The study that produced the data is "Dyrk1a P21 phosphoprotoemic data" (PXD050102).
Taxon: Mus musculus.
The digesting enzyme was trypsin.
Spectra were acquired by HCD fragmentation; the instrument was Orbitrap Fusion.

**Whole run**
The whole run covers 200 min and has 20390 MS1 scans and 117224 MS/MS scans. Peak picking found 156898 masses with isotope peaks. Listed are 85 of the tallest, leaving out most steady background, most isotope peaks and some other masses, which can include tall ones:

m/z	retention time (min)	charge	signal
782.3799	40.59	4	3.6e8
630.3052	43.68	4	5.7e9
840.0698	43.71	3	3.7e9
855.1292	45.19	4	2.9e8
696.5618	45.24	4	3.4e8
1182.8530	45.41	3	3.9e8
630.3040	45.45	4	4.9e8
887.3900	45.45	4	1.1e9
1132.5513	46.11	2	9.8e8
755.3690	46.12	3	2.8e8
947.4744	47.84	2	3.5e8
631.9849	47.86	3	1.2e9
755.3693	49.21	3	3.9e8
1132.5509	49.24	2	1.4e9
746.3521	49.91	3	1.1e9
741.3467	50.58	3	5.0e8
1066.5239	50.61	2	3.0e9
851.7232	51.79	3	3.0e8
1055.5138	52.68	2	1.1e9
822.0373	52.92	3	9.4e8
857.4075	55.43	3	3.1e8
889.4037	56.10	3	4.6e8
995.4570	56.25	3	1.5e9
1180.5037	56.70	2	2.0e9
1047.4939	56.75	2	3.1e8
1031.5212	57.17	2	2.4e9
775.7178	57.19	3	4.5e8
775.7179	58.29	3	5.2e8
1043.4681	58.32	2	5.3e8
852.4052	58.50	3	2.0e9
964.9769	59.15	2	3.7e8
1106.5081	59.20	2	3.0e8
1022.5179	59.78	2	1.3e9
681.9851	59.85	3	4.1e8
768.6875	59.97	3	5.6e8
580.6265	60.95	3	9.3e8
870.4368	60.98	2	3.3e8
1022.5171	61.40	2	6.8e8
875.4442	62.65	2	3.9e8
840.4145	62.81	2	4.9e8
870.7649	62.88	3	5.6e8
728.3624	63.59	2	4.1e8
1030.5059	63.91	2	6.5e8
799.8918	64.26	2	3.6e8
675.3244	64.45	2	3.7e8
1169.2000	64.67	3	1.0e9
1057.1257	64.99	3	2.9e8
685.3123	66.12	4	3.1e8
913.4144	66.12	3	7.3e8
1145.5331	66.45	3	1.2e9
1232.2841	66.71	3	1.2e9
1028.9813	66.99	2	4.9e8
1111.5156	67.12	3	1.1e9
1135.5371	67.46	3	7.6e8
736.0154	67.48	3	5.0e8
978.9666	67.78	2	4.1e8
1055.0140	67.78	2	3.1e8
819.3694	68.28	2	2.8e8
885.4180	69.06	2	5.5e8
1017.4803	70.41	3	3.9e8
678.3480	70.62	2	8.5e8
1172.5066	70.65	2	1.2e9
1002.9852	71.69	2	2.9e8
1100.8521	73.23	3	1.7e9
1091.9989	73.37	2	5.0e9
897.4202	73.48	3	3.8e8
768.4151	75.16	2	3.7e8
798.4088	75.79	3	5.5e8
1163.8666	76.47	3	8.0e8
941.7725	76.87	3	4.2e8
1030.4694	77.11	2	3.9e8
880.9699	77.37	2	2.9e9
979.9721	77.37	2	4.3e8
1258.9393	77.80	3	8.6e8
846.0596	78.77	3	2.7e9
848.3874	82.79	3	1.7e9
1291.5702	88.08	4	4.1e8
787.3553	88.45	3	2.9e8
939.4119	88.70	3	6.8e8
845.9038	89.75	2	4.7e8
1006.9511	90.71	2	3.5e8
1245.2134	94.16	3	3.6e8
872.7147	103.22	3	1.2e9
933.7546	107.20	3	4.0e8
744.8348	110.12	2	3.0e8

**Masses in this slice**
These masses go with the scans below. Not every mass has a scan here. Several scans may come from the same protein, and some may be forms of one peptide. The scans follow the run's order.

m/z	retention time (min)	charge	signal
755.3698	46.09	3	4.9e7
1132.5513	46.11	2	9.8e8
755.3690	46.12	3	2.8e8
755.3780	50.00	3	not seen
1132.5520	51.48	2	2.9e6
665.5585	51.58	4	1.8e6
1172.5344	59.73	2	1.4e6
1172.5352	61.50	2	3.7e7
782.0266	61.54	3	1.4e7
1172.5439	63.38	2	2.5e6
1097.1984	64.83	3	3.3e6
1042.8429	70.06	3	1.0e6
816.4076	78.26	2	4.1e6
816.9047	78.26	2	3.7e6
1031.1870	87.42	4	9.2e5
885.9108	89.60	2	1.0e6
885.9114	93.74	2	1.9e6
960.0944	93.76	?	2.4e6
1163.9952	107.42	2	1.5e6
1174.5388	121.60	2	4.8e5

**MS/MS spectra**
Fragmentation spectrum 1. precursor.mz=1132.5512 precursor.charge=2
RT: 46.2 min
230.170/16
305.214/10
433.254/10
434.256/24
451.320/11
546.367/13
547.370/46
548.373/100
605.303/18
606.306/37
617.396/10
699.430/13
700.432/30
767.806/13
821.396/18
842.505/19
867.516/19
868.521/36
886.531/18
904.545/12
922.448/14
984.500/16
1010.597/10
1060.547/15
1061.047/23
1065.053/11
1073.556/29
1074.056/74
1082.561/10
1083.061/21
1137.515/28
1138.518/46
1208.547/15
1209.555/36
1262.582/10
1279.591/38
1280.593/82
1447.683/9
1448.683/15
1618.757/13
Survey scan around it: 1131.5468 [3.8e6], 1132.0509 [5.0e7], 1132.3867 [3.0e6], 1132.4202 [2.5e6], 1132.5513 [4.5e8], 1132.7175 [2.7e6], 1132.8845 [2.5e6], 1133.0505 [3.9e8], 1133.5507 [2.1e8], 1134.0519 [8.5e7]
Fragment matches:
mz,ion
451.32,y1
548.37,y2
984.50,y6
434.26,b1
606.31,b3
821.40,b6
922.45,b7
1138.52,b9
1209.56,b10
1280.59,b11
1448.68,b13
617.40,y3-98
886.53,y6-98
1262.58,b11-18
1618.76,b15-98
305.21,intact tag
Best hit: [TMTpro]-EGDGSATTDAAPATS[Phospho]PK[TMTpro], almost certain, 98%
From: Neuromodulin (Gap43, P06837)

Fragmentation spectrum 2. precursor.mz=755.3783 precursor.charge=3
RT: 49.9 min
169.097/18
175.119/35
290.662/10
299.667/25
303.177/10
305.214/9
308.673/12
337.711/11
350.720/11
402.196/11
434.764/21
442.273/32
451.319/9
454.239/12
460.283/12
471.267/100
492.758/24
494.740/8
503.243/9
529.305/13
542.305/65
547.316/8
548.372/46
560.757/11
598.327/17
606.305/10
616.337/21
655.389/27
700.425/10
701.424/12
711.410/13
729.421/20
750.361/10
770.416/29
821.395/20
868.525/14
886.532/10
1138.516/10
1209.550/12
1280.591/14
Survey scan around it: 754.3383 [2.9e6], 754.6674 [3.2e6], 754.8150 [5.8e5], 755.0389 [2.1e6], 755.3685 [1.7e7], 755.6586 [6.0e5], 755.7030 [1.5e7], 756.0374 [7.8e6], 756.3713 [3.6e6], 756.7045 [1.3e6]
Same neutral mass as scan 1, at another charge, but 4 min later. The peaks in common include scan 1's b3, b6, b9, b10, b11, y1 and y2.
Fragment matches:
mz,ion
451.32,y1
548.37,y2
492.76,y6^2
606.31,b3
750.36,b5
821.40,b6
1138.52,b9
1209.55,b10
1280.59,b11
886.53,y6-98
305.21,intact tag
Best hit: [TMTpro]-EGDGSATTDAAPATS[Phospho]PK[TMTpro], more likely than not, 80% or [TMTpro]-EGDGSATTDAAPAT[Phospho]SPK[TMTpro], less likely, 10%
The site of the modification is ambiguous.
From: Neuromodulin (Gap43, P06837)

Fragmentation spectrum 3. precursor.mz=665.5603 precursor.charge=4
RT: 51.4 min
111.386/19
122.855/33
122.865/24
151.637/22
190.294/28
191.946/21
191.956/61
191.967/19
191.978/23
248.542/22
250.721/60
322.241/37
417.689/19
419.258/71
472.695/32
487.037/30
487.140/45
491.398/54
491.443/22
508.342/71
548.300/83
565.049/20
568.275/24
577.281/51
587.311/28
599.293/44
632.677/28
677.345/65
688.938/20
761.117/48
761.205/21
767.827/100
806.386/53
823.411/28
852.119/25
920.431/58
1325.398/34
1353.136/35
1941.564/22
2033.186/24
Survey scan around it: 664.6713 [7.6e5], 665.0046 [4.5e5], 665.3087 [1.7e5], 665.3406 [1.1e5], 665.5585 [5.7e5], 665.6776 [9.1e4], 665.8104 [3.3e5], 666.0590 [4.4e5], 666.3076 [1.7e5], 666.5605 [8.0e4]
Fragment matches: -
Best hit: unidentified

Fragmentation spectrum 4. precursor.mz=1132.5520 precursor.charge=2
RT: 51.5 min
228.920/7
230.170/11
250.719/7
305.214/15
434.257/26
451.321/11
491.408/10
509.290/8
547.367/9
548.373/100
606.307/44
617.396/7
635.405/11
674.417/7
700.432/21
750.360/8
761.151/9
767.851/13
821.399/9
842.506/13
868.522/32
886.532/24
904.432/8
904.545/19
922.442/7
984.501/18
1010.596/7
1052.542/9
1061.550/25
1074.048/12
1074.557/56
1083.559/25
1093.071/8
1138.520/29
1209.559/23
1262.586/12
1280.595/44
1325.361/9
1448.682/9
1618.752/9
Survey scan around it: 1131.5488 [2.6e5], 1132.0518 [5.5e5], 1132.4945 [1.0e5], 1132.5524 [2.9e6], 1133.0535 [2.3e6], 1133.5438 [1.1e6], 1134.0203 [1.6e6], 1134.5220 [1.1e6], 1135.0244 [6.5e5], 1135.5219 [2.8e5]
Same precursor as scan 1, but 5 min later. The peaks in common include scan 1's b7, b9, b10, b11, b13, y1, y2 and y6.
Fragment matches:
mz,ion
451.32,y1
548.37,y2
984.50,y6
434.26,b1
606.31,b3
750.36,b5
821.40,b6
922.44,b7
1138.52,b9
1209.56,b10
1280.60,b11
1448.68,b13
617.40,y3-98
886.53,y6-98
904.43,b7-18
1262.59,b11-18
1618.75,b15-98
1083.56,prec-98^2
305.21,intact tag
Best hit: [TMTpro]-EGDGSATTDAAPATS[Phospho]PK[TMTpro], more likely than not, 70% or [TMTpro]-EGDGSATTDAAPAT[Phospho]SPK[TMTpro], less likely, 30%
The site of the modification is ambiguous.
From: Neuromodulin (Gap43, P06837)

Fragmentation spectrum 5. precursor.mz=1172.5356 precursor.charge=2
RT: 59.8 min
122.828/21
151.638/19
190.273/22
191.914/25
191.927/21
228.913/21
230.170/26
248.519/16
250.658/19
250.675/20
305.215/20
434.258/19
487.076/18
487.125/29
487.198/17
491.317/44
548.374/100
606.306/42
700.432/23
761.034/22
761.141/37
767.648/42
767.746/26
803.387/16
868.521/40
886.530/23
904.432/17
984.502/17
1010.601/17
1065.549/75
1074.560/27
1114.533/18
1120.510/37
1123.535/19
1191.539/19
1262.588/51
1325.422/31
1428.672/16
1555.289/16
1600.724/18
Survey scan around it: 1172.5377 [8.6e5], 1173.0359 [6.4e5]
Relative to scan 1, this peptide measures about 79.97 Da heavier. The peaks in common include scan 1's b1, b3, y2 and y6.
Fragment matches:
mz,ion
548.37,y2
984.50,y6
434.26,b1
606.31,b3
886.53,y6-98
803.39,b6-98
904.43,b7-98
1120.51,b9-98
1191.54,b10-98
1262.59,b11-98
1123.54,prec-98^2
305.22,intact tag
Best hit: [TMTpro]-EGDGS[Phospho]ATTDAAPATS[Phospho]PK[TMTpro], more likely than not, 70% or [TMTpro]-EGDGSATT[Phospho]DAAPATS[Phospho]PK[TMTpro], less likely, 15% or [TMTpro]-EGDGSAT[Phospho]TDAAPATS[Phospho]PK[TMTpro], less likely, 10%
The site of the modification is ambiguous.
From: Neuromodulin (Gap43, P06837)

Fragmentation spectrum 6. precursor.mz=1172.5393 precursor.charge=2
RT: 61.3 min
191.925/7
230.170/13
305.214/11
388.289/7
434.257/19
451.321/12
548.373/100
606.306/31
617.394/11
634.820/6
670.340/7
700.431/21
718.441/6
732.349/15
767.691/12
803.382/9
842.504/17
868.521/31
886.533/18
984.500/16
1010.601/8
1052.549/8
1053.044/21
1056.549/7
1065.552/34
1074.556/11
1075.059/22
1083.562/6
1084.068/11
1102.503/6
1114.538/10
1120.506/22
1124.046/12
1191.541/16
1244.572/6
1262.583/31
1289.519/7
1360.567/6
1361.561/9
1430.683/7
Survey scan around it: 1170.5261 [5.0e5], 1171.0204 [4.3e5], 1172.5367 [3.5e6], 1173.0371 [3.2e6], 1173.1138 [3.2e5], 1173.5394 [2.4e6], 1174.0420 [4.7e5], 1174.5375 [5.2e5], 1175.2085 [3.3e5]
Against scan 1, the neutral mass is about 79.98 Da heavier. Recurring here: that scan's b1, b3, y1, y2 and y6. Moved by the same mass: that scan's b10 to 1289.52, b11 to 1360.57.
Fragment matches:
mz,ion
451.32,y1
548.37,y2
984.50,y6
434.26,b1
606.31,b3
1289.52,b10
1360.57,b11
617.39,y3-98
718.44,y4-98
886.53,y6-98
732.35,b5-98
803.38,b6-98
1120.51,b9-98
1191.54,b10-98
1262.58,b11-98
1430.68,b13-98
305.21,intact tag
1361.56,b11+i
Best hit: [TMTpro]-EGDGS[Phospho]ATTDAAPATS[Phospho]PK[TMTpro], about even, 60% or [TMTpro]-EGDGSATT[Phospho]DAAPATS[Phospho]PK[TMTpro], less likely, 20% or [TMTpro]-EGDGSAT[Phospho]TDAAPATS[Phospho]PK[TMTpro], less likely, 15%
The site of the modification is ambiguous.
From: Neuromodulin (Gap43, P06837)

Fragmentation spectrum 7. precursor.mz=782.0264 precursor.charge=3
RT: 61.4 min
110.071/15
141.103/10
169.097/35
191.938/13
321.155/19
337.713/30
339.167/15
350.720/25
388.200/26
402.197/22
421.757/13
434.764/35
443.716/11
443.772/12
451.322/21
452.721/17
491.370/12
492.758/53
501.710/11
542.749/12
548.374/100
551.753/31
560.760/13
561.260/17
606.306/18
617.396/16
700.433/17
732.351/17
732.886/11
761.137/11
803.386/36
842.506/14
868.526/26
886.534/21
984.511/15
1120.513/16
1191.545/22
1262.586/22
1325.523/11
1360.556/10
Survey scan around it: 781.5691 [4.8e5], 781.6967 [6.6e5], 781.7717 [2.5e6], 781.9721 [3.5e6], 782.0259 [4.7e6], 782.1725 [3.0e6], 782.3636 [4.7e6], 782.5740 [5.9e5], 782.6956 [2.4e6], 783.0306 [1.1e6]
Compared with scan 1, this peptide measures about 79.97 Da heavier. Shared peaks include that scan's b3, y1, y2 and y6. Moved by the same mass: that scan's b11 to 1360.56.
Fragment matches:
mz,ion
451.32,y1
548.37,y2
984.51,y6
492.76,y6^2
606.31,b3
1360.56,b11
617.40,y3-98
886.53,y6-98
443.77,y6-98^2
732.35,b5-98
803.39,b6-98
1120.51,b9-98
1191.55,b10-98
1262.59,b11-98
141.10,internal AP-28
169.10,internal AP
Best hit: [TMTpro]-EGDGS[Phospho]ATTDAAPATS[Phospho]PK[TMTpro], highly likely, 95%
From: Neuromodulin (Gap43, P06837)

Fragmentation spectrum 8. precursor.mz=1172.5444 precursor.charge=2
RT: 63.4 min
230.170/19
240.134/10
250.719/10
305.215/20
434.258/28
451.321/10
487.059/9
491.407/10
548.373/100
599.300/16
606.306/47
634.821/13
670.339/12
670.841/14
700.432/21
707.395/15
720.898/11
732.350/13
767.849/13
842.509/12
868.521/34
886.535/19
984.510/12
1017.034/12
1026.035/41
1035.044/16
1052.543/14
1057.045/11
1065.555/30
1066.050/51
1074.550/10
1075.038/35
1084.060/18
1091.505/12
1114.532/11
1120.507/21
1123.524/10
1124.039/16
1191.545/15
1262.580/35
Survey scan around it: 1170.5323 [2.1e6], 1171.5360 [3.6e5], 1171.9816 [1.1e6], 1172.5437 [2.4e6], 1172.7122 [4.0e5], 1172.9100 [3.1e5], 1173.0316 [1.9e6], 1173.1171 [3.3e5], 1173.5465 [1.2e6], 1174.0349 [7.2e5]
The same neutral mass as scan 7, at another charge, but 2 min later. The peaks in common include that scan's b3, y1, y2 and y6.
Fragment matches:
mz,ion
451.32,y1
548.37,y2
984.51,y6
434.26,b1
606.31,b3
886.54,y6-98
732.35,b5-98
1120.51,b9-98
1191.55,b10-98
1262.58,b11-98
240.13,internal AAP
305.22,intact tag
Best hit: [TMTpro]-EGDGS[Phospho]ATTDAAPATS[Phospho]PK[TMTpro], more likely than not, 75% or [TMTpro]-EGDGSAT[Phospho]TDAAPATS[Phospho]PK[TMTpro], less likely, 5% or [TMTpro]-EGDGSATT[Phospho]DAAPATS[Phospho]PK[TMTpro], less likely, 5% or [TMTpro]-EGDGS[Phospho]ATTDAAPAT[Phospho]SPK[TMTpro], less likely, 5%
The site of the modification is ambiguous.
From: Neuromodulin (Gap43, P06837)

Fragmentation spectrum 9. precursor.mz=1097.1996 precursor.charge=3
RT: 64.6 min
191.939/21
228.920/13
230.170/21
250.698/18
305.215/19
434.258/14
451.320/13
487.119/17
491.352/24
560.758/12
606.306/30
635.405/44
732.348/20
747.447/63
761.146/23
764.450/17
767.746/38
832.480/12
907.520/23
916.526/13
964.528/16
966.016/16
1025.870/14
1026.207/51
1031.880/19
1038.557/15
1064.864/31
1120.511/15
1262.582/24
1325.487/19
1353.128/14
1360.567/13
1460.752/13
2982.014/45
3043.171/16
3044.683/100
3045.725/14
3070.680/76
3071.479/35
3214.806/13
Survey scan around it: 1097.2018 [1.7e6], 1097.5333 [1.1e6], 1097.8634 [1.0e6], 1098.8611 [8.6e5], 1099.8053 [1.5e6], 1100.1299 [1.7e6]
Compared with scan 7, the neutral mass is about 945.52 Da heavier. Shared peaks include that scan's b3, b11 and y1.
Fragment matches:
mz,ion
451.32,y1
635.41,y3
764.45,y4
964.53,y6
747.45,y8^2
434.26,b1
606.31,b3
1360.57,b11
832.48,y10-98^2
916.53,y12-98^2
732.35,b5-98
1120.51,b9-98
1262.58,b11-98
305.22,intact tag
Best hit: [TMTpro]-EGDGS[Phospho]ATTDAAPATS[Phospho]PK[TMTpro]AEEPSK[TMTpro], more likely than not, 70% or [TMTpro]-EGDGSAT[Phospho]TDAAPATS[Phospho]PK[TMTpro]AEEPSK[TMTpro], less likely, 15% or [TMTpro]-EGDGSATT[Phospho]DAAPATS[Phospho]PK[TMTpro]AEEPSK[TMTpro], less likely, 5% or [TMTpro]-EGDGS[Phospho]ATTDAAPAT[Phospho]SPK[TMTpro]AEEPSK[TMTpro], less likely, 5%
The site of the modification is ambiguous.
From: Neuromodulin (Gap43, P06837)

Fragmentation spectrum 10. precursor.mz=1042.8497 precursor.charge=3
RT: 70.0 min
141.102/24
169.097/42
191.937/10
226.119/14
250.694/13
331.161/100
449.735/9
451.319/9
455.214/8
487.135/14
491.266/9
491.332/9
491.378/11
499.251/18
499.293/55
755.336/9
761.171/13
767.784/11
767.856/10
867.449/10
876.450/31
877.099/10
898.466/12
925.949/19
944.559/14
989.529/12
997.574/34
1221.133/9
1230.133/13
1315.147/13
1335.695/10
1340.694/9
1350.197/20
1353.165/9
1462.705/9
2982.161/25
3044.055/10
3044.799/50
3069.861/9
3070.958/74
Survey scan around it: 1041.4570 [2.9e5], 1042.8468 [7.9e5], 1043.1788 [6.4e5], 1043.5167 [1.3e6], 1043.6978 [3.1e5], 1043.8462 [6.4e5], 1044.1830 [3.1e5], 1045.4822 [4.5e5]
Fragment matches:
mz,ion
331.16,y4
499.25,y6
997.57,b7-98
499.29,b7-98^2
876.45,b14-98^2
1230.13,b21-98^2
226.12,internal PAG
455.21,internal PLED
Best hit: [TMTpro]-RPTAPST[Phospho]PDSSRPDPGVPLEDAPAPAGS, about even, 45% or [TMTpro]-RPTAPS[Phospho]TPDSSRPDPGVPLEDAPAPAGS, less likely, 10%
The site of the modification is ambiguous.
From: Membralin (Tmem259, Q8CIV2), if the peptide is right

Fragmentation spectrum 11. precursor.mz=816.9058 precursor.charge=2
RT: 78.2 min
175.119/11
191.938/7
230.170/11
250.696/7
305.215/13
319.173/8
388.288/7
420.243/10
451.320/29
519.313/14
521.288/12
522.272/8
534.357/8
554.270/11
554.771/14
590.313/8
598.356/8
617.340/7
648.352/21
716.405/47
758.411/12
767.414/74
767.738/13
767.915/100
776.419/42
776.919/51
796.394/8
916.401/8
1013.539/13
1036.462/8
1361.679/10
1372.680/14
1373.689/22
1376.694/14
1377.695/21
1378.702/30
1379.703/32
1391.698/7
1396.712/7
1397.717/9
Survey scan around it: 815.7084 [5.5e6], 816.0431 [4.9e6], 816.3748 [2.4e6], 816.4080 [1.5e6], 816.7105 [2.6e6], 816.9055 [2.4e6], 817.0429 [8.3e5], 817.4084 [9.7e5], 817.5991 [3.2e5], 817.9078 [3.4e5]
Fragment matches:
mz,ion
175.12,y1
319.17,y3
617.34,y6
716.41,y7
521.29,b2
916.40,b5
1013.54,y10-98
590.31,b3-98
767.41,prec-98^2
305.22,intact tag
767.92,prec-98^2+i
Best hit: [TMTpro]-TDS[Phospho]LDVQGLGSR via the M+1 peak, highly likely, 90%
From: Voltage-dependent T-type calcium channel subunit alpha (Cacna1g, Q5SUF7)

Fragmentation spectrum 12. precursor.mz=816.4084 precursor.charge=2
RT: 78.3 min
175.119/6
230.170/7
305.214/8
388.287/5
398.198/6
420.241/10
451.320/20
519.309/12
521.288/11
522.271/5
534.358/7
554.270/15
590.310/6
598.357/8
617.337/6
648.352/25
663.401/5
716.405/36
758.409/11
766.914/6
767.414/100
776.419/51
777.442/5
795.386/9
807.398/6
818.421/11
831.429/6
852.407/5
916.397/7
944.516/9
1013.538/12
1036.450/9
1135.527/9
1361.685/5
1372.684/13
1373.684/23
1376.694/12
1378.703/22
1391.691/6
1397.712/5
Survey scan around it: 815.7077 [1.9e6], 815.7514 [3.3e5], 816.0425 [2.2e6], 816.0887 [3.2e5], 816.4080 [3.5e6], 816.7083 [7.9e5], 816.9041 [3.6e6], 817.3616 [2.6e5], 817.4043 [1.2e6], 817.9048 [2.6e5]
Fragment matches:
mz,ion
175.12,y1
617.34,y6
716.41,y7
831.43,y8
944.52,y9
521.29,b2
916.40,b5
1013.54,y10-98
590.31,b3-98
818.42,b5-98
767.41,prec-98^2
807.40,prec-18^2
305.21,intact tag
Best hit: [TMTpro]-TDS[Phospho]LDVQGLGSR, almost certain, 98%
From: Voltage-dependent T-type calcium channel subunit alpha (Cacna1g, Q5SUF7)

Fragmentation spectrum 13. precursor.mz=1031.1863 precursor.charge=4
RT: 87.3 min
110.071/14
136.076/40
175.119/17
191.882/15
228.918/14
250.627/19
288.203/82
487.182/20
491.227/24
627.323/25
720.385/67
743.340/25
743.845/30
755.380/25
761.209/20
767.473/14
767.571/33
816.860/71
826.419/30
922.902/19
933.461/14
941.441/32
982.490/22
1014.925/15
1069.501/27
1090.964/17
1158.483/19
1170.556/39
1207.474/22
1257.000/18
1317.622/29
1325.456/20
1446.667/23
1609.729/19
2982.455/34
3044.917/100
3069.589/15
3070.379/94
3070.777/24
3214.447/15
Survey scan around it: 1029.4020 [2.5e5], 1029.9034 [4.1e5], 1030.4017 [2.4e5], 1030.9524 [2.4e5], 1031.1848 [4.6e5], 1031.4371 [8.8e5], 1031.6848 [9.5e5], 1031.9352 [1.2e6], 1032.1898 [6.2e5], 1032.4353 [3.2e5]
Fragment matches:
mz,ion
175.12,y1
288.20,y2
627.32,y5
755.38,y6
826.42,y7
941.44,y8
1069.50,y9
1170.56,y10
1317.62,y11
1446.67,y12
1609.73,y13
720.39,b5
743.34,b12^2
816.86,b13^2
922.90,b15^2
1207.47,b20^2
1257.00,b21^2
1014.93,b17-98^2
1158.48,b20-98^2
110.07,imm. H
136.08,imm. Y
743.85,b12^2+i
Best hit: [TMTpro]-TGAGEPESADHEM[Oxidation]PDS[Phospho]DSEAVYEFTQDAQHSDLR, more likely than not, 75% or [TMTpro]-TGAGEPESADHEM[Oxidation]PDSDS[Phospho]EAVYEFTQDAQHSDLR, less likely, 25%
The site of the modification is ambiguous.
From: Voltage-dependent T-type calcium channel subunit alpha (Cacna1g, Q5SUF7)

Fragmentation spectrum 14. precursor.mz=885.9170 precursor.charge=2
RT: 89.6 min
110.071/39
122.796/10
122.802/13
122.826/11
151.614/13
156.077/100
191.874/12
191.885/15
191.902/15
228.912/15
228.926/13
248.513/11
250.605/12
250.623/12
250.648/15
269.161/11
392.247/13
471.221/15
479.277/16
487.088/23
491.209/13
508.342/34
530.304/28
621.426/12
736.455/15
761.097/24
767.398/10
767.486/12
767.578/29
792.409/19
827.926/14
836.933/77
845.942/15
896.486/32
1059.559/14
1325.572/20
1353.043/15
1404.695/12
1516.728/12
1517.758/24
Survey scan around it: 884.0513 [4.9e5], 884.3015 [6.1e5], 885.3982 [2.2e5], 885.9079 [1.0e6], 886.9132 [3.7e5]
Fragment matches:
mz,ion
156.08,y1
269.16,y2
471.22,y4
392.25,b1
479.28,b2
792.41,b5
1404.70,b11-98
1517.76,b12-98
110.07,imm. H
Best hit: [TMTpro]-SSPSELS[Phospho]LDDSLH, highly likely, 90%
From: Delayed-rectifier potassium channel regulatory subunit KCNS2 (Kcns2, O35174)

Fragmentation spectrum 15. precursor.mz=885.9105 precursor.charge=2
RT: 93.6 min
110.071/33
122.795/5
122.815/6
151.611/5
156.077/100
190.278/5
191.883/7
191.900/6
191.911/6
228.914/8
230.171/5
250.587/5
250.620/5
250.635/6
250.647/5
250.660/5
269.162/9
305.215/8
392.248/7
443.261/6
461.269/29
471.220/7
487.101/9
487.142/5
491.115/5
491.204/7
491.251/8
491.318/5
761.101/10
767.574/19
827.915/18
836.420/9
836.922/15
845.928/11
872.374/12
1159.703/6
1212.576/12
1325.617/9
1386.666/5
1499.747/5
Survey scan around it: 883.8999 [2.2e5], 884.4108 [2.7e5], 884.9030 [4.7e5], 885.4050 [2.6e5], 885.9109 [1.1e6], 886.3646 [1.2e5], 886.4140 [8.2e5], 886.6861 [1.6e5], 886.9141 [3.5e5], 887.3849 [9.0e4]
Same precursor as scan 14, but 4 min later. A modification may sit on another residue here, which would move the fragments between the two sites. Shared peaks include that scan's b1, y1, y2 and y4.
Fragment matches:
mz,ion
156.08,y1
269.16,y2
471.22,y4
1212.58,y11
392.25,b1
872.37,b5
461.27,b2-98
836.92,prec-98^2
110.07,imm. H
305.22,intact tag
Best hit: [TMTpro]-SS[Phospho]PSELSLDDSLH, almost certain, 98%
From: Delayed-rectifier potassium channel regulatory subunit KCNS2 (Kcns2, O35174)

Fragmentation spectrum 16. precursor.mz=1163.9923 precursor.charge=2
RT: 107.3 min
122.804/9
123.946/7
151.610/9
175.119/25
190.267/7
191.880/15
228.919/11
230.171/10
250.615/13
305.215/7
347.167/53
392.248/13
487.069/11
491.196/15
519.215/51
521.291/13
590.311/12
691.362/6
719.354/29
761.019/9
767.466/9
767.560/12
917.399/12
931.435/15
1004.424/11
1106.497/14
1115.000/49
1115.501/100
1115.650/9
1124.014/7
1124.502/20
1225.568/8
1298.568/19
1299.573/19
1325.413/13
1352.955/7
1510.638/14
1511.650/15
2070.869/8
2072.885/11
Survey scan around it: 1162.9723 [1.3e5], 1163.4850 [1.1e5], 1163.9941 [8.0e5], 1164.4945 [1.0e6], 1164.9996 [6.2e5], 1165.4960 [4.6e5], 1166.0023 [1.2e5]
Fragment matches:
mz,ion
175.12,y1
347.17,y3
519.22,y5
917.40,y9
1004.42,y10
1298.57,y12
1510.64,y14
392.25,b1
521.29,b2
590.31,b3-98
719.35,b4-98
931.44,b6-98
1225.57,b8-98
1115.00,prec-98^2
305.22,intact tag
1115.50,prec-98^2+i
1299.57,y12+i
1511.65,y14+i
Best hit: [TMTpro]-SES[Phospho]EPDFFSPSVDGDGDR, almost certain, 99%
From: Voltage-dependent T-type calcium channel subunit alpha (Cacna1g, Q5SUF7)

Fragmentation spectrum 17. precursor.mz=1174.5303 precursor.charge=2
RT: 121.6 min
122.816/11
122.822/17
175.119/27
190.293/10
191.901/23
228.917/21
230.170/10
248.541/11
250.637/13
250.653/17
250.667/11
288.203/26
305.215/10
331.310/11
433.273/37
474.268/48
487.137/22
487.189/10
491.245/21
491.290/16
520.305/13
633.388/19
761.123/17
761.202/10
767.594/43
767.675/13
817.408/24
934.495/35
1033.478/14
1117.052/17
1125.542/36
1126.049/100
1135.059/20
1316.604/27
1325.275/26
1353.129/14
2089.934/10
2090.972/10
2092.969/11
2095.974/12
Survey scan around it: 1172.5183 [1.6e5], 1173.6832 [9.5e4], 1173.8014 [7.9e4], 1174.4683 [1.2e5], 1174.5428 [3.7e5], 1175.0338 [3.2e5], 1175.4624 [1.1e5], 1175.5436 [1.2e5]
Fragment matches:
mz,ion
175.12,y1
288.20,y2
474.27,y4
817.41,y7
1033.48,y9
433.27,b1
520.31,b2
633.39,b3
934.50,b5
1316.60,y12-98
1125.54,prec-98^2
305.22,intact tag
Best hit: [TMTpro]-QSLWDVS[Phospho]DTDVEDGEIR, almost certain, 98%
From: Delayed-rectifier potassium channel regulatory subunit KCNS2 (Kcns2, O35174)

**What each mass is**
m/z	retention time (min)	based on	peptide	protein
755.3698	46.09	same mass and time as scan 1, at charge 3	[TMTpro]-EGDGSATTDAAPATS[Phospho]PK[TMTpro]	Gap43
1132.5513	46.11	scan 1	[TMTpro]-EGDGSATTDAAPATS[Phospho]PK[TMTpro]	Gap43
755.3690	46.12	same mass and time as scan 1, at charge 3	[TMTpro]-EGDGSATTDAAPATS[Phospho]PK[TMTpro]	Gap43
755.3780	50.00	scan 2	[TMTpro]-EGDGSATTDAAPATS[Phospho]PK[TMTpro] (site uncertain)	Gap43
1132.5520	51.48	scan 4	[TMTpro]-EGDGSATTDAAPATS[Phospho]PK[TMTpro] (site uncertain)	Gap43
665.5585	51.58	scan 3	unknown	-
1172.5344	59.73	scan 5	[TMTpro]-EGDGS[Phospho]ATTDAAPATS[Phospho]PK[TMTpro] (site uncertain)	Gap43
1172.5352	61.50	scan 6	[TMTpro]-EGDGS[Phospho]ATTDAAPATS[Phospho]PK[TMTpro] (site uncertain)	Gap43
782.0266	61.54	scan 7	[TMTpro]-EGDGS[Phospho]ATTDAAPATS[Phospho]PK[TMTpro]	Gap43
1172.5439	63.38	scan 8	[TMTpro]-EGDGS[Phospho]ATTDAAPATS[Phospho]PK[TMTpro] (site uncertain)	Gap43
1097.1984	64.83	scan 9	[TMTpro]-EGDGS[Phospho]ATTDAAPATS[Phospho]PK[TMTpro]AEEPSK[TMTpro] (site uncertain)	Gap43
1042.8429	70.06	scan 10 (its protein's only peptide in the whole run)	[TMTpro]-RPTAPST[Phospho]PDSSRPDPGVPLEDAPAPAGS (only a guess)	Tmem259, if the peptide is right (rests on one peptide)
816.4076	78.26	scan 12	[TMTpro]-TDS[Phospho]LDVQGLGSR	Cacna1g
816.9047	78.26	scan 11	[TMTpro]-TDS[Phospho]LDVQGLGSR via the M+1 peak	Cacna1g
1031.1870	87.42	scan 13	[TMTpro]-TGAGEPESADHEM[Oxidation]PDS[Phospho]DSEAVYEFTQDAQHSDLR (site uncertain)	Cacna1g
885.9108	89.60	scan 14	[TMTpro]-SSPSELS[Phospho]LDDSLH	Kcns2
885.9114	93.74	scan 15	[TMTpro]-SS[Phospho]PSELSLDDSLH	Kcns2
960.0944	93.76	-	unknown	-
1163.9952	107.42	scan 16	[TMTpro]-SES[Phospho]EPDFFSPSVDGDGDR	Cacna1g
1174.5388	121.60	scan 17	[TMTpro]-QSLWDVS[Phospho]DTDVEDGEIR	Kcns2

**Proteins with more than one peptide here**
- Scans 1, 2, 4, 5, 6, 7, 8 and 9: 2 peptides of Neuromodulin (Gap43, P06837). These scans cover residues 82-104 of its 227 residues.
- Scans 11, 12, 13 and 16: 3 peptides of Voltage-dependent T-type calcium channel subunit alpha (Cacna1g, Q5SUF7). These scans cover residues 673-706, 999-1016 and 2143-2154 of its 2381 residues.
- Scans 14, 15 and 17: 2 peptides of Delayed-rectifier potassium channel regulatory subunit KCNS2 (Kcns2, O35174). These scans cover residues 4-20 and 465-477 of its 477 residues.